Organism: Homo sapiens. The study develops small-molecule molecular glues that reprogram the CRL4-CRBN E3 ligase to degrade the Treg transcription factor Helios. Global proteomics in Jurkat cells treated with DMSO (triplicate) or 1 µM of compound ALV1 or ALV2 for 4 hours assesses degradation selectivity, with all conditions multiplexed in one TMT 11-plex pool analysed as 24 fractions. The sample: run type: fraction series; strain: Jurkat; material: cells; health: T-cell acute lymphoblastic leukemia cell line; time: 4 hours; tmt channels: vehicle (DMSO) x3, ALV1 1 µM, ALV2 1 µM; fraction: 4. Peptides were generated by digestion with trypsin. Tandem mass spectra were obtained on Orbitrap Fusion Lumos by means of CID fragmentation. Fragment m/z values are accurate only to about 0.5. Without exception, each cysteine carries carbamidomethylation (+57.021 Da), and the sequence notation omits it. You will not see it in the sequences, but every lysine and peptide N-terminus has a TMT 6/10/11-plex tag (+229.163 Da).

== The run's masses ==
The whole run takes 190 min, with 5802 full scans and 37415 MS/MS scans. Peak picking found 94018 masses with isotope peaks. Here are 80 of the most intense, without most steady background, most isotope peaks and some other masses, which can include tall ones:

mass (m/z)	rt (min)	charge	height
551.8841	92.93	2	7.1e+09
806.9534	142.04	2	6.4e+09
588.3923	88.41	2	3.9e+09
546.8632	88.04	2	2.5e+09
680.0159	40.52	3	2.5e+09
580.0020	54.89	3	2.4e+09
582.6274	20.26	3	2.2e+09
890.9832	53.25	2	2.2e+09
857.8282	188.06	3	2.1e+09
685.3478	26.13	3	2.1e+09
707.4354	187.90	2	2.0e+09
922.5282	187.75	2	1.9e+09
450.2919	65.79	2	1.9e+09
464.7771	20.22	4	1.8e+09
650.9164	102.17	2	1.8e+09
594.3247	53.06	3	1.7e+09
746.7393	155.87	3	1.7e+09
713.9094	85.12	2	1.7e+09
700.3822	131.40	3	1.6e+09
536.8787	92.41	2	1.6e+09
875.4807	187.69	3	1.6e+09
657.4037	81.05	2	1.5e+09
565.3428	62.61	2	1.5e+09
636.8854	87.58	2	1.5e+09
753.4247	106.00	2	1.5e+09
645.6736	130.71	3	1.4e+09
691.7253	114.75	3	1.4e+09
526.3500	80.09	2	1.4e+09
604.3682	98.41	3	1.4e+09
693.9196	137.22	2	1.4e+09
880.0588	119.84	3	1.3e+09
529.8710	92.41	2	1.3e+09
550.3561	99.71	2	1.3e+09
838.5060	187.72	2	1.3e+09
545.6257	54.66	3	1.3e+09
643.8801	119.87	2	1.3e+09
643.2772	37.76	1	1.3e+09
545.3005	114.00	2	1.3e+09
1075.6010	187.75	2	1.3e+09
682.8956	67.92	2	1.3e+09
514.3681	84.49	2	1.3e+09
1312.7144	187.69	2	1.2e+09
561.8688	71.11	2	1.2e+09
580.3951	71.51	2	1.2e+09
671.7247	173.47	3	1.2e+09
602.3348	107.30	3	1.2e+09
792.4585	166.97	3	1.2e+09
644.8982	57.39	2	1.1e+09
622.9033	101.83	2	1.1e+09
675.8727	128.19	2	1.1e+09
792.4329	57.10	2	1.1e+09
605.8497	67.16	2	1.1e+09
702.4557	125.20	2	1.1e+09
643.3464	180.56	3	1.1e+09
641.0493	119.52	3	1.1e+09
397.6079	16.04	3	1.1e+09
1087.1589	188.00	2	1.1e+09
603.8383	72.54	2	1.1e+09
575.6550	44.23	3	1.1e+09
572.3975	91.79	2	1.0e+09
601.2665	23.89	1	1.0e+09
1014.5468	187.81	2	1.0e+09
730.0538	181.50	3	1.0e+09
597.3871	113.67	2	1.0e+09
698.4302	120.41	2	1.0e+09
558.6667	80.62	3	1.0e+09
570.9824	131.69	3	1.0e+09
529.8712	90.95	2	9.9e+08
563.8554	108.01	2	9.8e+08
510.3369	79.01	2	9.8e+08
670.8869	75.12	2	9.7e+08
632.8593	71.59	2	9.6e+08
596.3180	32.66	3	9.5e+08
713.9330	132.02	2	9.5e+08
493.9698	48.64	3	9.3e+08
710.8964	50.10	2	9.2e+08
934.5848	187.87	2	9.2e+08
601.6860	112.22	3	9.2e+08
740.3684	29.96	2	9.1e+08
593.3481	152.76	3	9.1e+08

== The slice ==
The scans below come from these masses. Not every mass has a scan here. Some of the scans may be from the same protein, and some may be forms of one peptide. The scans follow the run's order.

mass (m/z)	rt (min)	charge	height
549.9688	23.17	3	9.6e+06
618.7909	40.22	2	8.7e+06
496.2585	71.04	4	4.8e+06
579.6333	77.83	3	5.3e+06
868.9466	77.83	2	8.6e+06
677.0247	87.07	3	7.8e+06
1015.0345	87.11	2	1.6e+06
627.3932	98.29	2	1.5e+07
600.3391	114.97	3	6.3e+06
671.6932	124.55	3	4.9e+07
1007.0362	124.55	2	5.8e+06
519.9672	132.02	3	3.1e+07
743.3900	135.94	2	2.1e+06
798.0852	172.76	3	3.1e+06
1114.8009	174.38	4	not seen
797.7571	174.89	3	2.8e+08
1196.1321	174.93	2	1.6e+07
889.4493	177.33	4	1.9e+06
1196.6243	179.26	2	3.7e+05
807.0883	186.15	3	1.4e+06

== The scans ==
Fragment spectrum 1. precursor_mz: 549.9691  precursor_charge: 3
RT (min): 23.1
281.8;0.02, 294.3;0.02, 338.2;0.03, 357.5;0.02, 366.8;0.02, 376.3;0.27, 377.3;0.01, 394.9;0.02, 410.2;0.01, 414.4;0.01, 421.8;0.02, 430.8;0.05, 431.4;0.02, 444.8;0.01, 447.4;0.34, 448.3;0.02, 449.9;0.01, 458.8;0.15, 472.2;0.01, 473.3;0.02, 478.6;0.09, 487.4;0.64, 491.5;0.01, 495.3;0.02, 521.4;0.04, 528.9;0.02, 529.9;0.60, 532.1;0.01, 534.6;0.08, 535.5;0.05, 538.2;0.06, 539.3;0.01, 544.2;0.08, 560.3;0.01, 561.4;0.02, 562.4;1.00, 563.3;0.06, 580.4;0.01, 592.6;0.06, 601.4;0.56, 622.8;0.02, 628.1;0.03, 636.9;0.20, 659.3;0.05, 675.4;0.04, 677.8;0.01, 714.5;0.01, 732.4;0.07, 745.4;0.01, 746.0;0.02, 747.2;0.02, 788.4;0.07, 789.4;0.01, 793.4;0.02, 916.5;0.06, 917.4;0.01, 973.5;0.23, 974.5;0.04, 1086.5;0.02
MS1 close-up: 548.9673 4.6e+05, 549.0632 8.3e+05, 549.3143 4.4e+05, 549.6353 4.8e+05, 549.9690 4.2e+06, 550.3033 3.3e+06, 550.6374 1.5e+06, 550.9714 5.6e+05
Rank 1: QGFINAIIEEER, probability 0.60
Protein: Meiosis-specific nuclear structural protein 1 (MNS1, Q8NEH6), if the peptide is right
Peak assignments: [(788.4, "y6"), (394.9, "y6++"), (636.9, "y11-H2O++"), (487.4, "y8++ or b7++"), (562.4, "b3 or y4"), (973.5, "y8 or b7"), (789.4, "y6 isotope")]

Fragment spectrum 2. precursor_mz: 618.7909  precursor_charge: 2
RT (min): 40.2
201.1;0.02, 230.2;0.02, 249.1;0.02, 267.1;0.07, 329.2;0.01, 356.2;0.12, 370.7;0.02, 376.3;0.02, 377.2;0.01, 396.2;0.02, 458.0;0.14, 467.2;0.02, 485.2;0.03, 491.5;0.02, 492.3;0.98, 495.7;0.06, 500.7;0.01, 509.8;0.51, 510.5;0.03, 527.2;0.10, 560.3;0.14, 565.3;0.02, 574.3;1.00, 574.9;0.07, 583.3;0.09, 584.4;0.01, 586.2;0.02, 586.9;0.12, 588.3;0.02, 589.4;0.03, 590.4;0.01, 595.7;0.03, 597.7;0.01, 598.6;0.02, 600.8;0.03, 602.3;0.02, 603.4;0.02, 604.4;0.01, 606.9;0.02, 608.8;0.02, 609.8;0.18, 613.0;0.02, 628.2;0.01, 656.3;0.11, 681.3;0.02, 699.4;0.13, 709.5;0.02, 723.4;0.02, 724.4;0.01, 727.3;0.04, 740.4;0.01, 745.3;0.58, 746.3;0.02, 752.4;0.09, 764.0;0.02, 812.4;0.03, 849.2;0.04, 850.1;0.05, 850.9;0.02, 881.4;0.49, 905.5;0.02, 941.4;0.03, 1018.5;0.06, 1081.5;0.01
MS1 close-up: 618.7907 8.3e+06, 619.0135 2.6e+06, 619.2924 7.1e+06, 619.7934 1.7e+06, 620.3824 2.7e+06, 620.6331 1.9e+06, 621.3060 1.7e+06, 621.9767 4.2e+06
Rank 1: FDPYEHEA, probability 0.99
Protein: GrpE protein homolog 1, mitochondrial (GRPEL1, Q9HAV7)
Peak assignments: [(356.2, "y3"), (485.2, "y4"), (745.3, "y6"), (492.3, "b2"), (589.4, "b3"), (752.4, "b4"), (881.4, "b5"), (1018.5, "b6"), (509.8, "b6++"), (574.3, "b7++"), (727.3, "y6-H2O"), (609.8, "precursor-H2O++"), (590.4, "b3 isotope"), (746.3, "y6 isotope")]

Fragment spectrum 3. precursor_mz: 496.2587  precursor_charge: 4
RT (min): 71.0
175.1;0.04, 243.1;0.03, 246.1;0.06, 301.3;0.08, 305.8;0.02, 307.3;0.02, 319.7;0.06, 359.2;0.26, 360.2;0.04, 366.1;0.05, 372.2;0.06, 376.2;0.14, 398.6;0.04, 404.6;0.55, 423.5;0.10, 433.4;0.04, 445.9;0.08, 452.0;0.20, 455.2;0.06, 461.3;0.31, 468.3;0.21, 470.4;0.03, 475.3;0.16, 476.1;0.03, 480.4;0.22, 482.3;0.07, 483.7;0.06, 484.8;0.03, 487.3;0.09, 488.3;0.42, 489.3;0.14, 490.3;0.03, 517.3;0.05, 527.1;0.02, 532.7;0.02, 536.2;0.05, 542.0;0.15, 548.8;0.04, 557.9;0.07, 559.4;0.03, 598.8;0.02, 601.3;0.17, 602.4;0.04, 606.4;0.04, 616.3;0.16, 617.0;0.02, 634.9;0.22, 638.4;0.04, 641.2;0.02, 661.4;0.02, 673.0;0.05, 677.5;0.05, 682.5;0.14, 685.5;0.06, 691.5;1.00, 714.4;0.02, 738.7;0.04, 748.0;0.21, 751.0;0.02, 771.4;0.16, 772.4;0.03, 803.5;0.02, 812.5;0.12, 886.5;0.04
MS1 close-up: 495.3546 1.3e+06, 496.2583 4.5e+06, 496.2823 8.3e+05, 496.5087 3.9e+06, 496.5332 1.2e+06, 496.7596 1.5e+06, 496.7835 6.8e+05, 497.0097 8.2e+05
Rank 1: DHMAQHFN[+0.9840]GLLEIAR, probability 0.98
Protein: Transportin-3 (TNPO3, Q9Y5L0)
Peak assignments: [(175.1, "y1"), (246.1, "y2"), (359.2, "y3"), (488.3, "y4"), (601.3, "y5"), (301.3, "y5++"), (714.4, "y6"), (771.4, "y7"), (886.5, "y8"), (517.3, "y9++"), (751.0, "y13++"), (482.3, "b2"), (475.3, "b6++"), (548.8, "b7++"), (606.4, "b8++"), (404.6, "b8+++"), (634.9, "b9++"), (423.5, "b9+++"), (691.5, "b10++"), (461.3, "b10+++"), (748.0, "b11++"), (542.0, "b12+++"), (682.5, "b10-H2O++"), (812.5, "b12++ or b5"), (360.2, "y3 isotope"), (489.3, "y4 isotope"), (602.4, "y5 isotope"), (772.4, "y7 isotope")]

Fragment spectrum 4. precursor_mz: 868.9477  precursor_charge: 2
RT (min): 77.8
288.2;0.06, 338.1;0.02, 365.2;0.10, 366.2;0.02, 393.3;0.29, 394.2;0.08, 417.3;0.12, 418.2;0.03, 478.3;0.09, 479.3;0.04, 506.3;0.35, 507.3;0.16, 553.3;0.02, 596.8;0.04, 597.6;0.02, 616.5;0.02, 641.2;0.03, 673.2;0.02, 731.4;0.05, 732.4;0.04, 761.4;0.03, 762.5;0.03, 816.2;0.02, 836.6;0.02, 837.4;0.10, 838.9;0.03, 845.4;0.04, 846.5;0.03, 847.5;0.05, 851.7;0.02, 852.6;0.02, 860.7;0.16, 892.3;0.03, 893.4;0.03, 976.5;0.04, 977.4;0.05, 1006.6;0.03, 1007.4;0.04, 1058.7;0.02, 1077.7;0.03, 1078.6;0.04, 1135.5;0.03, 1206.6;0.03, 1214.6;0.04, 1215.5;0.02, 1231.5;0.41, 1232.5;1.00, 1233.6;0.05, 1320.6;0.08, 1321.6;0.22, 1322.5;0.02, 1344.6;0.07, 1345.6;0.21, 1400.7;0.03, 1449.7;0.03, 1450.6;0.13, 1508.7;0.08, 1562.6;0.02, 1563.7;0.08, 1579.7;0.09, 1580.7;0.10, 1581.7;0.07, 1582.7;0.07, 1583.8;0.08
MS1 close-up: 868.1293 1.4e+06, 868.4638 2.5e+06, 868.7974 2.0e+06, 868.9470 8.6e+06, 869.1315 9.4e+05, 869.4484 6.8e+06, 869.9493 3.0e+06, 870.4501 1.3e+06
Rank 1: YLPQNMTQDELR, probability 0.99
Protein: ELAV-like protein 1 (ELAVL1, Q15717)
Peak assignments: [(288.2, "y2"), (417.3, "y3"), (761.4, "y6"), (892.3, "y7"), (1006.6, "y8"), (1231.5, "y10"), (1344.6, "y11"), (393.3, "b1"), (506.3, "b2"), (731.4, "b4"), (845.4, "b5"), (976.5, "b6"), (1077.7, "b7"), (1320.6, "b9"), (1449.7, "b10"), (1214.6, "y10-NH3"), (365.2, "a1"), (478.3, "a2"), (860.7, "precursor-NH3++"), (394.2, "b1 isotope"), (418.2, "y3 isotope"), (507.3, "b2 isotope"), (1215.5, "y10-NH3 isotope")]

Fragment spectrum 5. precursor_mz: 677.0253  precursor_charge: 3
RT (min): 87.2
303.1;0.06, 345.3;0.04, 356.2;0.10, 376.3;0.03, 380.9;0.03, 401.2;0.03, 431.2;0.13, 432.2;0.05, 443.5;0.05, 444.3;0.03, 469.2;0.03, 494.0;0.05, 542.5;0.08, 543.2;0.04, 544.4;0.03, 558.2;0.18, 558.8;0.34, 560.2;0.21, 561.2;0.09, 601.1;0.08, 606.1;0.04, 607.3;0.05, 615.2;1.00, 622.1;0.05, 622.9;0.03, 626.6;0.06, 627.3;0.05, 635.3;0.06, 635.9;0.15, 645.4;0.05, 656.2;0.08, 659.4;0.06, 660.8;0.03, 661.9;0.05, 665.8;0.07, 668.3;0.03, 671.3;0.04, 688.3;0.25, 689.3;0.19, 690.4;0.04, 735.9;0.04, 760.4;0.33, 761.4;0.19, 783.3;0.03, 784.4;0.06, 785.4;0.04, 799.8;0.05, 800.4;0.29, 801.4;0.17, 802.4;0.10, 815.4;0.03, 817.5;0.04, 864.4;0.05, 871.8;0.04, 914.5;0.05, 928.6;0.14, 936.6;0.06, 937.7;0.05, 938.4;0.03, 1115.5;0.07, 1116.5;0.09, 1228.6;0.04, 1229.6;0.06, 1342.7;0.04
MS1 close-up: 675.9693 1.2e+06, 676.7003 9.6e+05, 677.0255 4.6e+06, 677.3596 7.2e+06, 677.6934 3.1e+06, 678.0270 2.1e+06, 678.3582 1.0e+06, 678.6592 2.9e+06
Rank 1: LQAM[+15.9949]APEEILQEQQR, probability 0.99
Protein: RNA polymerase II-associated protein 1 (RPAP1, Q9BWH6)
Peak assignments: [(303.1, "y2"), (431.2, "y3"), (560.2, "y4"), (688.3, "y5"), (801.4, "y6"), (401.2, "y6++"), (914.5, "y7"), (635.3, "y10++"), (760.4, "b5"), (1115.5, "b8"), (558.2, "b8++"), (1228.6, "b9"), (615.2, "b9++"), (543.2, "y4-NH3"), (784.4, "y6-NH3"), (432.2, "y3 isotope"), (561.2, "y4 isotope"), (761.4, "b5 isotope"), (785.4, "y6-NH3 isotope"), (802.4, "y6 isotope")]

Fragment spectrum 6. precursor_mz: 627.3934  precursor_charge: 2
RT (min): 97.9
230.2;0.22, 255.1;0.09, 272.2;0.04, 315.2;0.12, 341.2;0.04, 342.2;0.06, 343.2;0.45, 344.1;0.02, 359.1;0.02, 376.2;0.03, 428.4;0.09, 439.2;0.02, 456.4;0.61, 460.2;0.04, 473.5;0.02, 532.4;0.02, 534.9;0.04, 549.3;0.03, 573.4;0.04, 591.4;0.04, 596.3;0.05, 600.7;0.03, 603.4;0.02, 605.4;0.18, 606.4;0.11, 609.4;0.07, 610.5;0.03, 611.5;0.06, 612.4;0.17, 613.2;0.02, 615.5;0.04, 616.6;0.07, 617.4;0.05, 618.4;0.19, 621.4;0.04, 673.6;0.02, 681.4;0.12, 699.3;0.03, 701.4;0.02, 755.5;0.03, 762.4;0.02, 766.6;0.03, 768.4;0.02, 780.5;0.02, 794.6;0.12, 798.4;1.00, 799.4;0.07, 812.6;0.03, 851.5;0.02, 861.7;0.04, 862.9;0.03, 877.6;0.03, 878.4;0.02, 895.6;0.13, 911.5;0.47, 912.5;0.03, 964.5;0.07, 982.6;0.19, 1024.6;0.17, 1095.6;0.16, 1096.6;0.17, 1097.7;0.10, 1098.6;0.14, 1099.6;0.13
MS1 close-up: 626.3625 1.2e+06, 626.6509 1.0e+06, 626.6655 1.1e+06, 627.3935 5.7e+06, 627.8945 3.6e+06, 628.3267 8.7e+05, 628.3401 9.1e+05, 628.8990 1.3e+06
Rank 1: LLPQLTSPR, probability 0.99
Protein: Cullin-associated NEDD8-dissociated protein 1 (CAND1, Q86VP6)
Peak assignments: [(272.2, "y2"), (359.1, "y3"), (460.2, "y4"), (573.4, "y5"), (701.4, "y6"), (798.4, "y7"), (911.5, "y8"), (343.2, "b1"), (456.4, "b2"), (681.4, "b4"), (794.6, "b5"), (895.6, "b6"), (982.6, "b7"), (255.1, "y2-NH3"), (341.2, "y3-H2O"), (780.5, "y7-H2O"), (877.6, "b6-H2O"), (964.5, "b7-H2O"), (315.2, "a1"), (428.4, "a2"), (618.4, "precursor-H2O++"), (799.4, "y7 isotope"), (912.5, "y8 isotope")]

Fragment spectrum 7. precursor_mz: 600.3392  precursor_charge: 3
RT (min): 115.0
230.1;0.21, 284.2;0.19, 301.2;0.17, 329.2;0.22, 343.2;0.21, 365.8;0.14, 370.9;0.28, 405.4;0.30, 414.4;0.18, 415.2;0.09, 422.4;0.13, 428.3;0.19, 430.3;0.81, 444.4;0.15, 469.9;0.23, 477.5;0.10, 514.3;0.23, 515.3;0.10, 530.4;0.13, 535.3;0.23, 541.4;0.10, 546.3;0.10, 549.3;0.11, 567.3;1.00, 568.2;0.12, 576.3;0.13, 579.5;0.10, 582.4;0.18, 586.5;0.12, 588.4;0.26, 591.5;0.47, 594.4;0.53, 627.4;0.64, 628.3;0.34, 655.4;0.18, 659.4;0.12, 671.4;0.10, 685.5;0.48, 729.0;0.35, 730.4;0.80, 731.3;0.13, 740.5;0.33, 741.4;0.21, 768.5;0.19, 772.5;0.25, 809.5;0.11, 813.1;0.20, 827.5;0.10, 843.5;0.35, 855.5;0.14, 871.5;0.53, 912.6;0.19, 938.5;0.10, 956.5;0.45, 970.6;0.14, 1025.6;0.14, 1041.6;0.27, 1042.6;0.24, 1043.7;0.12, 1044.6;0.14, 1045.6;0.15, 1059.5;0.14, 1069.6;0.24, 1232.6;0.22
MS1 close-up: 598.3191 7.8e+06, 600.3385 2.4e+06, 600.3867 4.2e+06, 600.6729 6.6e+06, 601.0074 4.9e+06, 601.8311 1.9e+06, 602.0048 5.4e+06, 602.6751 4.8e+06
Rank 1: NVALLSQ[+0.9840]LYHSPAR, probability 0.99
Protein: ELAV-like protein 1 (ELAVL1, Q15717)
Peak assignments: [(343.2, "y3"), (430.3, "y4"), (567.3, "y5"), (284.2, "y5++"), (730.4, "y6"), (365.8, "y6++"), (843.5, "y7"), (422.4, "y7++"), (1059.5, "y9"), (530.4, "y9++"), (514.3, "b3"), (627.4, "b4"), (740.5, "b5"), (827.5, "b6"), (956.5, "b7"), (1069.6, "b8"), (535.3, "b8++"), (1232.6, "b9"), (685.5, "b10++"), (813.1, "b13++"), (549.3, "y5-H2O"), (809.5, "b6-H2O"), (938.5, "b7-H2O"), (469.9, "b7-H2O++"), (768.5, "b12-H2O++"), (594.4, "precursor-H2O+++"), (515.3, "b3 isotope"), (568.2, "y5 isotope"), (628.3, "b4 isotope"), (731.3, "y6 isotope"), (741.4, "b5 isotope")]

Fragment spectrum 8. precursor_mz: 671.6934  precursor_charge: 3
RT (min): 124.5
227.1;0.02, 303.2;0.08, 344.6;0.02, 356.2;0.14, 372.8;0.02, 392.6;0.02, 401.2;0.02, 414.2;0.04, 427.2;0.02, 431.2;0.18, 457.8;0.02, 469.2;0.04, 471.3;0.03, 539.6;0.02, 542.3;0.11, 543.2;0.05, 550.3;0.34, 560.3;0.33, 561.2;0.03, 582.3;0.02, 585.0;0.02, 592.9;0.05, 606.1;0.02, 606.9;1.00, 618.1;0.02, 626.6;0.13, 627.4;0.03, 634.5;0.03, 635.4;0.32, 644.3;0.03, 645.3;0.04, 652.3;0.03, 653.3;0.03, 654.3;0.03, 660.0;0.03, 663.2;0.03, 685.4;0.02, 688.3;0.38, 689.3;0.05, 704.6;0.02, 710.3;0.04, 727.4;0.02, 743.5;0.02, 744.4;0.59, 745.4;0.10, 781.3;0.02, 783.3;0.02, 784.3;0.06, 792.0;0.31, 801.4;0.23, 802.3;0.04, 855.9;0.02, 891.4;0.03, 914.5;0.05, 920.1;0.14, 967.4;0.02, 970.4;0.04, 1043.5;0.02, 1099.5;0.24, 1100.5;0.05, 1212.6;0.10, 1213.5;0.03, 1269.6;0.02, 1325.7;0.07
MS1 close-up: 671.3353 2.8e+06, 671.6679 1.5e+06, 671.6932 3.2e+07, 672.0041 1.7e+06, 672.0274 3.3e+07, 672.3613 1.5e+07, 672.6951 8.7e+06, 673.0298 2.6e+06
Against scan 5, this peptide measures about 16.00 Da lighter. The peaks in common include that scan's y2, y3, y4, y5, y6, y6++, y7 and y10++. Shifted by that mass, divided by the ion's charge: scan 5's b5 to 744.4, b8 to 1099.5, b8++ to 550.3, b9 to 1212.6, b9++ to 606.9.
Rank 1: LQAMAPEEILQEQQR, probability 0.99
Protein: RNA polymerase II-associated protein 1 (RPAP1, Q9BWH6)
Peak assignments: [(303.2, "y2"), (431.2, "y3"), (560.3, "y4"), (688.3, "y5"), (801.4, "y6"), (401.2, "y6++"), (914.5, "y7"), (457.8, "y7++"), (1043.5, "y8"), (1269.6, "y10"), (635.4, "y10++"), (471.3, "b2"), (542.3, "b3"), (744.4, "b5"), (970.4, "b7"), (1099.5, "b8"), (550.3, "b8++"), (1212.6, "b9"), (606.9, "b9++"), (1325.7, "b10"), (792.0, "b12++"), (855.9, "b13++"), (920.1, "b14++"), (414.2, "y3-NH3"), (784.3, "y6-NH3"), (626.6, "y10-H2O++"), (645.3, "a4"), (561.2, "y4 isotope"), (689.3, "y5 isotope"), (745.4, "b5 isotope"), (802.3, "y6 isotope"), (1100.5, "b8 isotope"), (1213.5, "b9 isotope")]

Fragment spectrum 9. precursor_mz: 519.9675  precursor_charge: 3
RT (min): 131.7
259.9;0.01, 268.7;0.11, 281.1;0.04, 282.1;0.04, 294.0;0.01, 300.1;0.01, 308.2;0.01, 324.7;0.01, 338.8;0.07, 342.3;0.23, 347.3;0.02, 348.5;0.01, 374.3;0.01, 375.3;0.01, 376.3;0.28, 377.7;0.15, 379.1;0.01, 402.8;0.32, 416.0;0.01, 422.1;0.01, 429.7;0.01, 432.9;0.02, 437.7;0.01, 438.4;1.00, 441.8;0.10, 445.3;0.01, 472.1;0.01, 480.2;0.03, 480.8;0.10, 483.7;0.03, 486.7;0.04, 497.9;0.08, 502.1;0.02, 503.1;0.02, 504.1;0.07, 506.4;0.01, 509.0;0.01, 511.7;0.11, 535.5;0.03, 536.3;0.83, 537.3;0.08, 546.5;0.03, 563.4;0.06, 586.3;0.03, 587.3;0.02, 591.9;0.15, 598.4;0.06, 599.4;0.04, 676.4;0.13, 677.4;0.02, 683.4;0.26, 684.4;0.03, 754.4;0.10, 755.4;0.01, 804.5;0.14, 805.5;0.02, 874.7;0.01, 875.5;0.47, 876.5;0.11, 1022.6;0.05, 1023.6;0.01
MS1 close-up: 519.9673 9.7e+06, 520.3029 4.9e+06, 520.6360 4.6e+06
Rank 1: LYGIQAFCK, probability 0.99
Protein: GrpE protein homolog 1, mitochondrial (GRPEL1, Q9HAV7)
Peak assignments: [(376.3, "y1"), (536.3, "y2"), (268.7, "y2++"), (683.4, "y3"), (342.3, "y3++"), (754.4, "y4"), (377.7, "y4++"), (441.8, "y5++"), (563.4, "b3"), (676.4, "b4"), (338.8, "b4++"), (804.5, "b5"), (402.8, "b5++"), (875.5, "b6"), (438.4, "b6++"), (1022.6, "b7"), (511.7, "b7++"), (591.9, "b8++"), (535.5, "a3"), (537.3, "y2 isotope"), (677.4, "b4 isotope"), (684.4, "y3 isotope"), (755.4, "y4 isotope"), (805.5, "b5 isotope"), (876.5, "b6 isotope"), (1023.6, "b7 isotope")]

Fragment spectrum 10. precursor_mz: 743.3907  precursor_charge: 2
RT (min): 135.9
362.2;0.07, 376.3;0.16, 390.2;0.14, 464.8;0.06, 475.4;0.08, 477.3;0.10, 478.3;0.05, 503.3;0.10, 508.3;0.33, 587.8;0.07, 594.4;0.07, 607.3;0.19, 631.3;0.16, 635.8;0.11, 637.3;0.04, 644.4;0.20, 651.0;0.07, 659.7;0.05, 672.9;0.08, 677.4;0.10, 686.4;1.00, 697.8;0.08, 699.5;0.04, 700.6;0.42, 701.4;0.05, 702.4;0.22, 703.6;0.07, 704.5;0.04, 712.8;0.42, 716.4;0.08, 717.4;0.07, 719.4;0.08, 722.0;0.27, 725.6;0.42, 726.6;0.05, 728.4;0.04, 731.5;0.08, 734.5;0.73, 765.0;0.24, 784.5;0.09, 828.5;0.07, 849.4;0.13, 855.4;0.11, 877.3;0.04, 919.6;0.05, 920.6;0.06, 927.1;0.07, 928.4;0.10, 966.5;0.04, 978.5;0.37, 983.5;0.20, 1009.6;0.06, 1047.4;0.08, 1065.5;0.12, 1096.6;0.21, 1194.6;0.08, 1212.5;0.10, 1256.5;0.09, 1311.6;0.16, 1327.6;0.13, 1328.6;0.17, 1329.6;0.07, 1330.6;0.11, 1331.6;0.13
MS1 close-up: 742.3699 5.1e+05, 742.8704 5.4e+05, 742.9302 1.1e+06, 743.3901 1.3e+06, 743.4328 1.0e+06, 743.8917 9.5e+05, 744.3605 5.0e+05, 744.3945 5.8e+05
Rank 1: CIQAFESFVR, probability 0.99
Protein: Cullin-associated NEDD8-dissociated protein 1 (CAND1, Q86VP6)
Peak assignments: [(508.3, "y4"), (637.3, "y5"), (784.5, "y6"), (855.4, "y7"), (983.5, "y8"), (1096.6, "y9"), (390.2, "b1"), (503.3, "b2"), (631.3, "b3"), (702.4, "b4"), (849.4, "b5"), (978.5, "b6"), (1065.5, "b7"), (1212.5, "b8"), (1311.6, "b9"), (966.5, "y8-NH3"), (1047.4, "b7-H2O"), (1194.6, "b8-H2O"), (362.2, "a1"), (475.4, "a2"), (734.5, "precursor-H2O++")]

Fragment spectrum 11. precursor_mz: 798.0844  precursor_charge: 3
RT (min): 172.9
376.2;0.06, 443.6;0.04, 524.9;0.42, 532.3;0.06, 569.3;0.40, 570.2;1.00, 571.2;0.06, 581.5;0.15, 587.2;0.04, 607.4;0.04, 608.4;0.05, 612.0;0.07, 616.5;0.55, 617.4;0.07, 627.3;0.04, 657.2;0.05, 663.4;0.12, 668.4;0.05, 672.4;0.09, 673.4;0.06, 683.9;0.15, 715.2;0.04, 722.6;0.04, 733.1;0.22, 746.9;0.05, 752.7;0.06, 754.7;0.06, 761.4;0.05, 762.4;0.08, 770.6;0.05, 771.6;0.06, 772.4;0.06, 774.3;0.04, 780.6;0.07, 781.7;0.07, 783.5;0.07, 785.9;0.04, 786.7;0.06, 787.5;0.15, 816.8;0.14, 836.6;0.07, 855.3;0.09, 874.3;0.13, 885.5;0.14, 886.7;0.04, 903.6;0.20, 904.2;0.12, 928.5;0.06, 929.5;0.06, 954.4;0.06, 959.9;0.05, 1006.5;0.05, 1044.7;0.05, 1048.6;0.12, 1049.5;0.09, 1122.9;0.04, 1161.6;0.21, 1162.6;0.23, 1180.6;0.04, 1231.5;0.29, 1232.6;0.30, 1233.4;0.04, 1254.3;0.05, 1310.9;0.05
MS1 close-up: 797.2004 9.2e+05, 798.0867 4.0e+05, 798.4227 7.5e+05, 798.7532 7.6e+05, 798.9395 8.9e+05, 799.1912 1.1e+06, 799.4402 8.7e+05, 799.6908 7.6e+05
Against scan 4, the neutral mass is about 655.35 Da heavier. The peaks in common include scan 4's y6, y8 and y10. Shifted by that mass: that scan's b1 to 1048.6 (b7 here), b2 to 1161.6 (b8 here).
Rank 1: TN[+0.9840]LIVNYLPQNMTQDELR, probability 0.70 or TNLIVN[+0.9840]YLPQNMTQDELR, probability 0.15
The doubt is over which residue is modified.
Protein: ELAV-like protein 1 (ELAVL1, Q15717)
Peak assignments, taking the likeliest candidate: [(532.3, "y4"), (761.4, "y6"), (1006.5, "y8"), (1231.5, "y10"), (616.5, "y10++"), (672.4, "b4"), (885.5, "b6"), (1048.6, "b7"), (524.9, "b7++"), (1161.6, "b8"), (581.5, "b8++"), (816.8, "b12++"), (886.7, "b6 isotope"), (1049.5, "b7 isotope")]

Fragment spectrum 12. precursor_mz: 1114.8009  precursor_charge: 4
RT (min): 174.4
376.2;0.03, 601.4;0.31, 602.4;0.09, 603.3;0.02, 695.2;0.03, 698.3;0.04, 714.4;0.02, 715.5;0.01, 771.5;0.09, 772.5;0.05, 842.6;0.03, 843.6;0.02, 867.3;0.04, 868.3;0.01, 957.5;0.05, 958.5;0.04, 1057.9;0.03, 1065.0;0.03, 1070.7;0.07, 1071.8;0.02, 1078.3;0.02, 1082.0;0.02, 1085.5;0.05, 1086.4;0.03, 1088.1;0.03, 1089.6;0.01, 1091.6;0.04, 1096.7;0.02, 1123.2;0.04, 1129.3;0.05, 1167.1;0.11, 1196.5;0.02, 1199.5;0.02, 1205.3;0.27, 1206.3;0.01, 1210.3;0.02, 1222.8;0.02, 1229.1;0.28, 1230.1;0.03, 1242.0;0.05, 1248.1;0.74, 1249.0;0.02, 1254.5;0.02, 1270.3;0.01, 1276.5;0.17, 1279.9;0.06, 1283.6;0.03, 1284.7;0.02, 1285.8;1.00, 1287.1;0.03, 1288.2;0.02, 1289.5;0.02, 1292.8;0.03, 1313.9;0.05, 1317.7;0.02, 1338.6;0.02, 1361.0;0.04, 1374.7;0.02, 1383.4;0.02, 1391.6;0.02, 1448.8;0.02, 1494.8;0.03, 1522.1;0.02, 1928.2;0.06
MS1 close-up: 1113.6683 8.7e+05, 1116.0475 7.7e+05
Rank 1: unidentified

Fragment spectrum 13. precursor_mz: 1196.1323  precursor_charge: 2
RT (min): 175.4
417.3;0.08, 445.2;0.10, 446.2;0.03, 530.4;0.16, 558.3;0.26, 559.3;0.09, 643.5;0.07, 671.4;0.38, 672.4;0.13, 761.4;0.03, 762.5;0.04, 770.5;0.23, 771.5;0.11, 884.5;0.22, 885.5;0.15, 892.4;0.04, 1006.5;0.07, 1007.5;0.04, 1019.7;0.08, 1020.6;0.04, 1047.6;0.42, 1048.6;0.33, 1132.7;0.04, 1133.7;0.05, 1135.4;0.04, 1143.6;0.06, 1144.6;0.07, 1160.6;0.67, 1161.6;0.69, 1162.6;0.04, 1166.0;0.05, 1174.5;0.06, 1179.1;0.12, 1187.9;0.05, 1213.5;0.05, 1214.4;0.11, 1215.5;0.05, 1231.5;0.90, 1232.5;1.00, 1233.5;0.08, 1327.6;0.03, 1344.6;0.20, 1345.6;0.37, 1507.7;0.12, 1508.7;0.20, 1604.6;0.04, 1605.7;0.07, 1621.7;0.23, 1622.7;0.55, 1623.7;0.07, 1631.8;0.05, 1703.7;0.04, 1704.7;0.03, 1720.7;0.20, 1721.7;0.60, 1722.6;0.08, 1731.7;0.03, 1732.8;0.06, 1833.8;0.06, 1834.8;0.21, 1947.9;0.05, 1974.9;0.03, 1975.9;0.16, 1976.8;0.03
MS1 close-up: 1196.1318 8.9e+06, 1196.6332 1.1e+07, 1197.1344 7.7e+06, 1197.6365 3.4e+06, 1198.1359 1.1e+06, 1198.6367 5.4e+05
Compared with scan 4, the neutral mass is about 654.37 Da heavier. The peaks in common include that scan's y6, y7, y8, y10 and y11. Moved by the same mass: that scan's b1 to 1047.6 (b7 here), b2 to 1160.6 (b8 here), b9 to 1974.9 (b15 here).
Rank 1: TNLIVNYLPQNMTQDELR, probability 0.99
Protein: ELAV-like protein 1 (ELAVL1, Q15717)
Peak assignments: [(761.4, "y6"), (892.4, "y7"), (1006.5, "y8"), (1231.5, "y10"), (1344.6, "y11"), (1507.7, "y12"), (1621.7, "y13"), (1720.7, "y14"), (1833.8, "y15"), (445.2, "b2"), (558.3, "b3"), (671.4, "b4"), (770.5, "b5"), (884.5, "b6"), (1047.6, "b7"), (1160.6, "b8"), (1974.9, "b15"), (1213.5, "y10-H2O"), (1214.4, "y10-NH3"), (1327.6, "y11-NH3"), (1604.6, "y13-NH3"), (1703.7, "y14-NH3"), (1143.6, "b8-NH3"), (530.4, "a3"), (643.5, "a4"), (1019.7, "a7"), (1132.7, "a8"), (446.2, "b2 isotope"), (559.3, "b3 isotope"), (672.4, "b4 isotope"), (771.5, "b5 isotope"), (885.5, "b6 isotope"), (1007.5, "y8 isotope"), (1048.6, "b7 isotope"), (1215.5, "y10-NH3 isotope"), (1704.7, "y14-NH3 isotope")]

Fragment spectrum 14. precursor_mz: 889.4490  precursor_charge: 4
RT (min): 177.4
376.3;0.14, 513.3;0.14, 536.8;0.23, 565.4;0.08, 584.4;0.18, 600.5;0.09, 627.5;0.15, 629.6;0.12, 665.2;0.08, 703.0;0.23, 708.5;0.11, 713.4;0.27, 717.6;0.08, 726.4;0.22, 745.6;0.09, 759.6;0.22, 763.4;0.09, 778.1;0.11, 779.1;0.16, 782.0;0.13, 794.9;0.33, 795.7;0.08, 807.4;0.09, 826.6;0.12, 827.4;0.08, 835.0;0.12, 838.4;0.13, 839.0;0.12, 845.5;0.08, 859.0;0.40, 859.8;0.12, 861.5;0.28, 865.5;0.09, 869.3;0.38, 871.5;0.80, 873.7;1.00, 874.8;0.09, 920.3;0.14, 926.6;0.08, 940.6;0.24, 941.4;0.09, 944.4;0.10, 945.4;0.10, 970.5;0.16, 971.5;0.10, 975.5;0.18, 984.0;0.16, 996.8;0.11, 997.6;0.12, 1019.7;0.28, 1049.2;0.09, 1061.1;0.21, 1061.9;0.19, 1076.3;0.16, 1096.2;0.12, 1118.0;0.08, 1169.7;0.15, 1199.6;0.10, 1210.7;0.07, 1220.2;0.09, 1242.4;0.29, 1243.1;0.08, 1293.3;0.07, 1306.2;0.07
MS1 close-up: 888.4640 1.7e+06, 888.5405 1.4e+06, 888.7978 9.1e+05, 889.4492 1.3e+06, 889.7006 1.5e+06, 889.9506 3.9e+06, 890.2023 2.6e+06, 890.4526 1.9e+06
Rank 1: AYAANSHQGQM[+15.9949]LAQYIESFTQGSIEAHK, probability 0.99
Protein: Dipeptidyl peptidase 3 (DPP3, Q9NY33)
Peak assignments: [(376.3, "y1"), (513.3, "y2"), (584.4, "y3"), (713.4, "y4"), (826.6, "y5"), (970.5, "y7"), (1199.6, "y9"), (600.5, "y9++"), (717.6, "y11++"), (782.0, "y12++"), (920.3, "y14++"), (1019.7, "y16++"), (1076.3, "y17++"), (1242.4, "y20++"), (1306.2, "y21++"), (871.5, "y21+++"), (807.4, "b6"), (944.4, "b7"), (536.8, "b8++"), (565.4, "b9++"), (629.6, "b10++"), (703.0, "b11++"), (759.6, "b12++"), (794.9, "b13++"), (859.0, "b14++"), (940.6, "b15++"), (1293.3, "b21++"), (926.6, "b7-H2O"), (1096.2, "b18-H2O++"), (1169.7, "b19-H2O++"), (984.0, "y15++ or y24+++"), (971.5, "y7 isotope")]

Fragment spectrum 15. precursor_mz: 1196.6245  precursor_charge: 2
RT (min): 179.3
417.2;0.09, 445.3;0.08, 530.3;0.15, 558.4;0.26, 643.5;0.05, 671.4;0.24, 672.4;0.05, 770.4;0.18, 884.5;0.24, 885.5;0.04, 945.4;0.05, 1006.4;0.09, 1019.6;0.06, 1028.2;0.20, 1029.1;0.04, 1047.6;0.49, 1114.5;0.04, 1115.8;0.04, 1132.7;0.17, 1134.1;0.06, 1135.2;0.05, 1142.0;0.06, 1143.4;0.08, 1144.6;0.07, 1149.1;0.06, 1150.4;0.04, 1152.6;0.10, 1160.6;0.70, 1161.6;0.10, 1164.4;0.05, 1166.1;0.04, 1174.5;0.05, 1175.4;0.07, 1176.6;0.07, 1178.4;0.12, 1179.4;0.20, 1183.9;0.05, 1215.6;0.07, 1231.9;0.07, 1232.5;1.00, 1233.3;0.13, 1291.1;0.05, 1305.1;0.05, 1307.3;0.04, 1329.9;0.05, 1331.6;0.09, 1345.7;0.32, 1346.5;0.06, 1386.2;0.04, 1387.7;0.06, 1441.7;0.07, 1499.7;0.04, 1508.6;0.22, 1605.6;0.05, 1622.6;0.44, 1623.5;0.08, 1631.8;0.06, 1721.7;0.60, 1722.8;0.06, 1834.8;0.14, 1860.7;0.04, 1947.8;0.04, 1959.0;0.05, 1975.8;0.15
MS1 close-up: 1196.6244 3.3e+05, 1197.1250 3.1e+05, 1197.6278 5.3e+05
Compared with scan 13, this peptide measures about 0.98 Da heavier. Shared peaks include that scan's b2, b3, b4, b5, b6, b7, b8 and y8.
Rank 1: TNLIVNYLPQ[+0.9840]NMTQDELR, probability 0.50 or TNLIVNYLPQN[+0.9840]MTQDELR, probability 0.20 or TNLIVNYLPQNMTQ[+0.9840]DELR, probability 0.15
The doubt is over which residue is modified.
Protein: ELAV-like protein 1 (ELAVL1, Q15717)
Peak assignments, taking the likeliest candidate: [(1006.4, "y8"), (1232.5, "y10"), (1345.7, "y11"), (1508.6, "y12"), (1622.6, "y13"), (1721.7, "y14"), (1834.8, "y15"), (445.3, "b2"), (558.4, "b3"), (671.4, "b4"), (770.4, "b5"), (884.5, "b6"), (1047.6, "b7"), (1160.6, "b8"), (1631.8, "b12"), (1975.8, "b15"), (1215.6, "y10-NH3"), (1605.6, "y13-NH3"), (1959.0, "b15-NH3"), (530.3, "a3"), (1019.6, "a7"), (1132.7, "a8"), (417.2, "y3 or a2"), (672.4, "b4 isotope"), (885.5, "b6 isotope"), (1161.6, "b8 isotope"), (1233.3, "y10 isotope"), (1346.5, "y11 isotope"), (1623.5, "y13 isotope"), (1722.8, "y14 isotope")]

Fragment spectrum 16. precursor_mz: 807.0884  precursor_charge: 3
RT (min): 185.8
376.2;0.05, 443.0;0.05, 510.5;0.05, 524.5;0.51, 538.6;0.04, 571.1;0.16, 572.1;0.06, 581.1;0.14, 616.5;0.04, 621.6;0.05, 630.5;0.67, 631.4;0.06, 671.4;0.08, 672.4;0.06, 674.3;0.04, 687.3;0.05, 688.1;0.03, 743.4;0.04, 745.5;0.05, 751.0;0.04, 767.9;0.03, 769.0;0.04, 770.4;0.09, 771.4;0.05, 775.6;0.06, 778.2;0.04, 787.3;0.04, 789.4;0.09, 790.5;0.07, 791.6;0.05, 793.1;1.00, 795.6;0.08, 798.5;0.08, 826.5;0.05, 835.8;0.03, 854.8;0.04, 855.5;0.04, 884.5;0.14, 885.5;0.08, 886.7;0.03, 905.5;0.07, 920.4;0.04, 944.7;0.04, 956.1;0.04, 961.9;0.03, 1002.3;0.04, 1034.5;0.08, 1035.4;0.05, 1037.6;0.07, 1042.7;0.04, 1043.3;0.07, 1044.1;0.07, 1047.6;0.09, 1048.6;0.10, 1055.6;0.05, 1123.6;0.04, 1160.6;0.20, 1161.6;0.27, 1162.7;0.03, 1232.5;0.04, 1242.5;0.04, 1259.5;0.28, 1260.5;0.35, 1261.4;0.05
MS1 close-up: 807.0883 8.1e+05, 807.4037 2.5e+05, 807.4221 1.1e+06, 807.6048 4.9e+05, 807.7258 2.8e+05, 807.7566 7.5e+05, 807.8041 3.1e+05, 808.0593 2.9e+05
Relative to scan 13, the neutral mass is about 27.99 Da heavier. The peaks in common include that scan's b4, b5, b6, b7 and b8. Moved by the same mass: scan 13's y6 to 789.4, y7 to 920.4, y8 to 1034.5, y10 to 1259.5.
Rank 1: TNLIVNYLPQNMT[+27.9949]QDELR, probability 0.80
Protein: ELAV-like protein 1 (ELAVL1, Q15717), if the peptide is right
Peak assignments: [(789.4, "y6"), (920.4, "y7"), (1034.5, "y8"), (1259.5, "y10"), (630.5, "y10++"), (671.4, "b4"), (770.4, "b5"), (884.5, "b6"), (1047.6, "b7"), (524.5, "b7++"), (1160.6, "b8"), (885.5, "b6 isotope"), (1035.4, "y8 isotope")]

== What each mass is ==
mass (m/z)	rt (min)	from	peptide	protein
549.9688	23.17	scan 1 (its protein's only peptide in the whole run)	QGFINAIIEEER (uncertain)	MNS1, if the peptide is right (rests on one peptide)
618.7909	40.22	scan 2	FDPYEHEA	GRPEL1
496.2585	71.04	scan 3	DHMAQHFN[+0.9840]GLLEIAR	TNPO3
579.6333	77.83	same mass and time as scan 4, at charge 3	YLPQNMTQDELR	ELAVL1
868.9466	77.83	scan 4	YLPQNMTQDELR	ELAVL1
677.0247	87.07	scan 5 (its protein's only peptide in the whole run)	LQAM[+15.9949]APEEILQEQQR	RPAP1 (rests on one peptide)
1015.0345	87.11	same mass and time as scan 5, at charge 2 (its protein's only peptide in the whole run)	LQAM[+15.9949]APEEILQEQQR	RPAP1 (rests on one peptide)
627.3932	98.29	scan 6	LLPQLTSPR	CAND1
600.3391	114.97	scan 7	NVALLSQ[+0.9840]LYHSPAR	ELAVL1
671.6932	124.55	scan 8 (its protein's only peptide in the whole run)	LQAMAPEEILQEQQR	RPAP1 (rests on one peptide)
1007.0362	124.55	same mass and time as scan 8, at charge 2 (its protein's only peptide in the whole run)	LQAMAPEEILQEQQR	RPAP1 (rests on one peptide)
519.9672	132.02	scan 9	LYGIQAFCK	GRPEL1
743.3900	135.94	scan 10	CIQAFESFVR	CAND1
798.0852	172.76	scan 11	TN[+0.9840]LIVNYLPQNMTQDELR (site uncertain)	ELAVL1
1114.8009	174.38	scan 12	unassigned	-
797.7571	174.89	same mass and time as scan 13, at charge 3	TNLIVNYLPQNMTQDELR	ELAVL1
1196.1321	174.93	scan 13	TNLIVNYLPQNMTQDELR	ELAVL1
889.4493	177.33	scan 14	AYAANSHQGQM[+15.9949]LAQYIESFTQGSIEAHK	DPP3
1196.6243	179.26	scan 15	TNLIVNYLPQ[+0.9840]NMTQDELR (site uncertain)	ELAVL1
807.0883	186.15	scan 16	TNLIVNYLPQNMT[+27.9949]QDELR (uncertain)	ELAVL1, if the peptide is right

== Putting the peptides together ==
- Scans 2 and 9: 2 peptides of GrpE protein homolog 1, mitochondrial (GRPEL1, Q9HAV7). These scans cover residues 101-109 and 170-177 of its 217 residues.
- Scans 4, 7, 11, 13 and 15: 3 peptides of ELAV-like protein 1 (ELAVL1, Q15717). These scans cover residues 20-37 and 192-205 of its 326 residues. Scan 16 may belong here too.
- Scans 6 and 10: 2 peptides of Cullin-associated NEDD8-dissociated protein 1 (CAND1, Q86VP6). These scans cover residues 180-188 and 275-284 of its 1230 residues.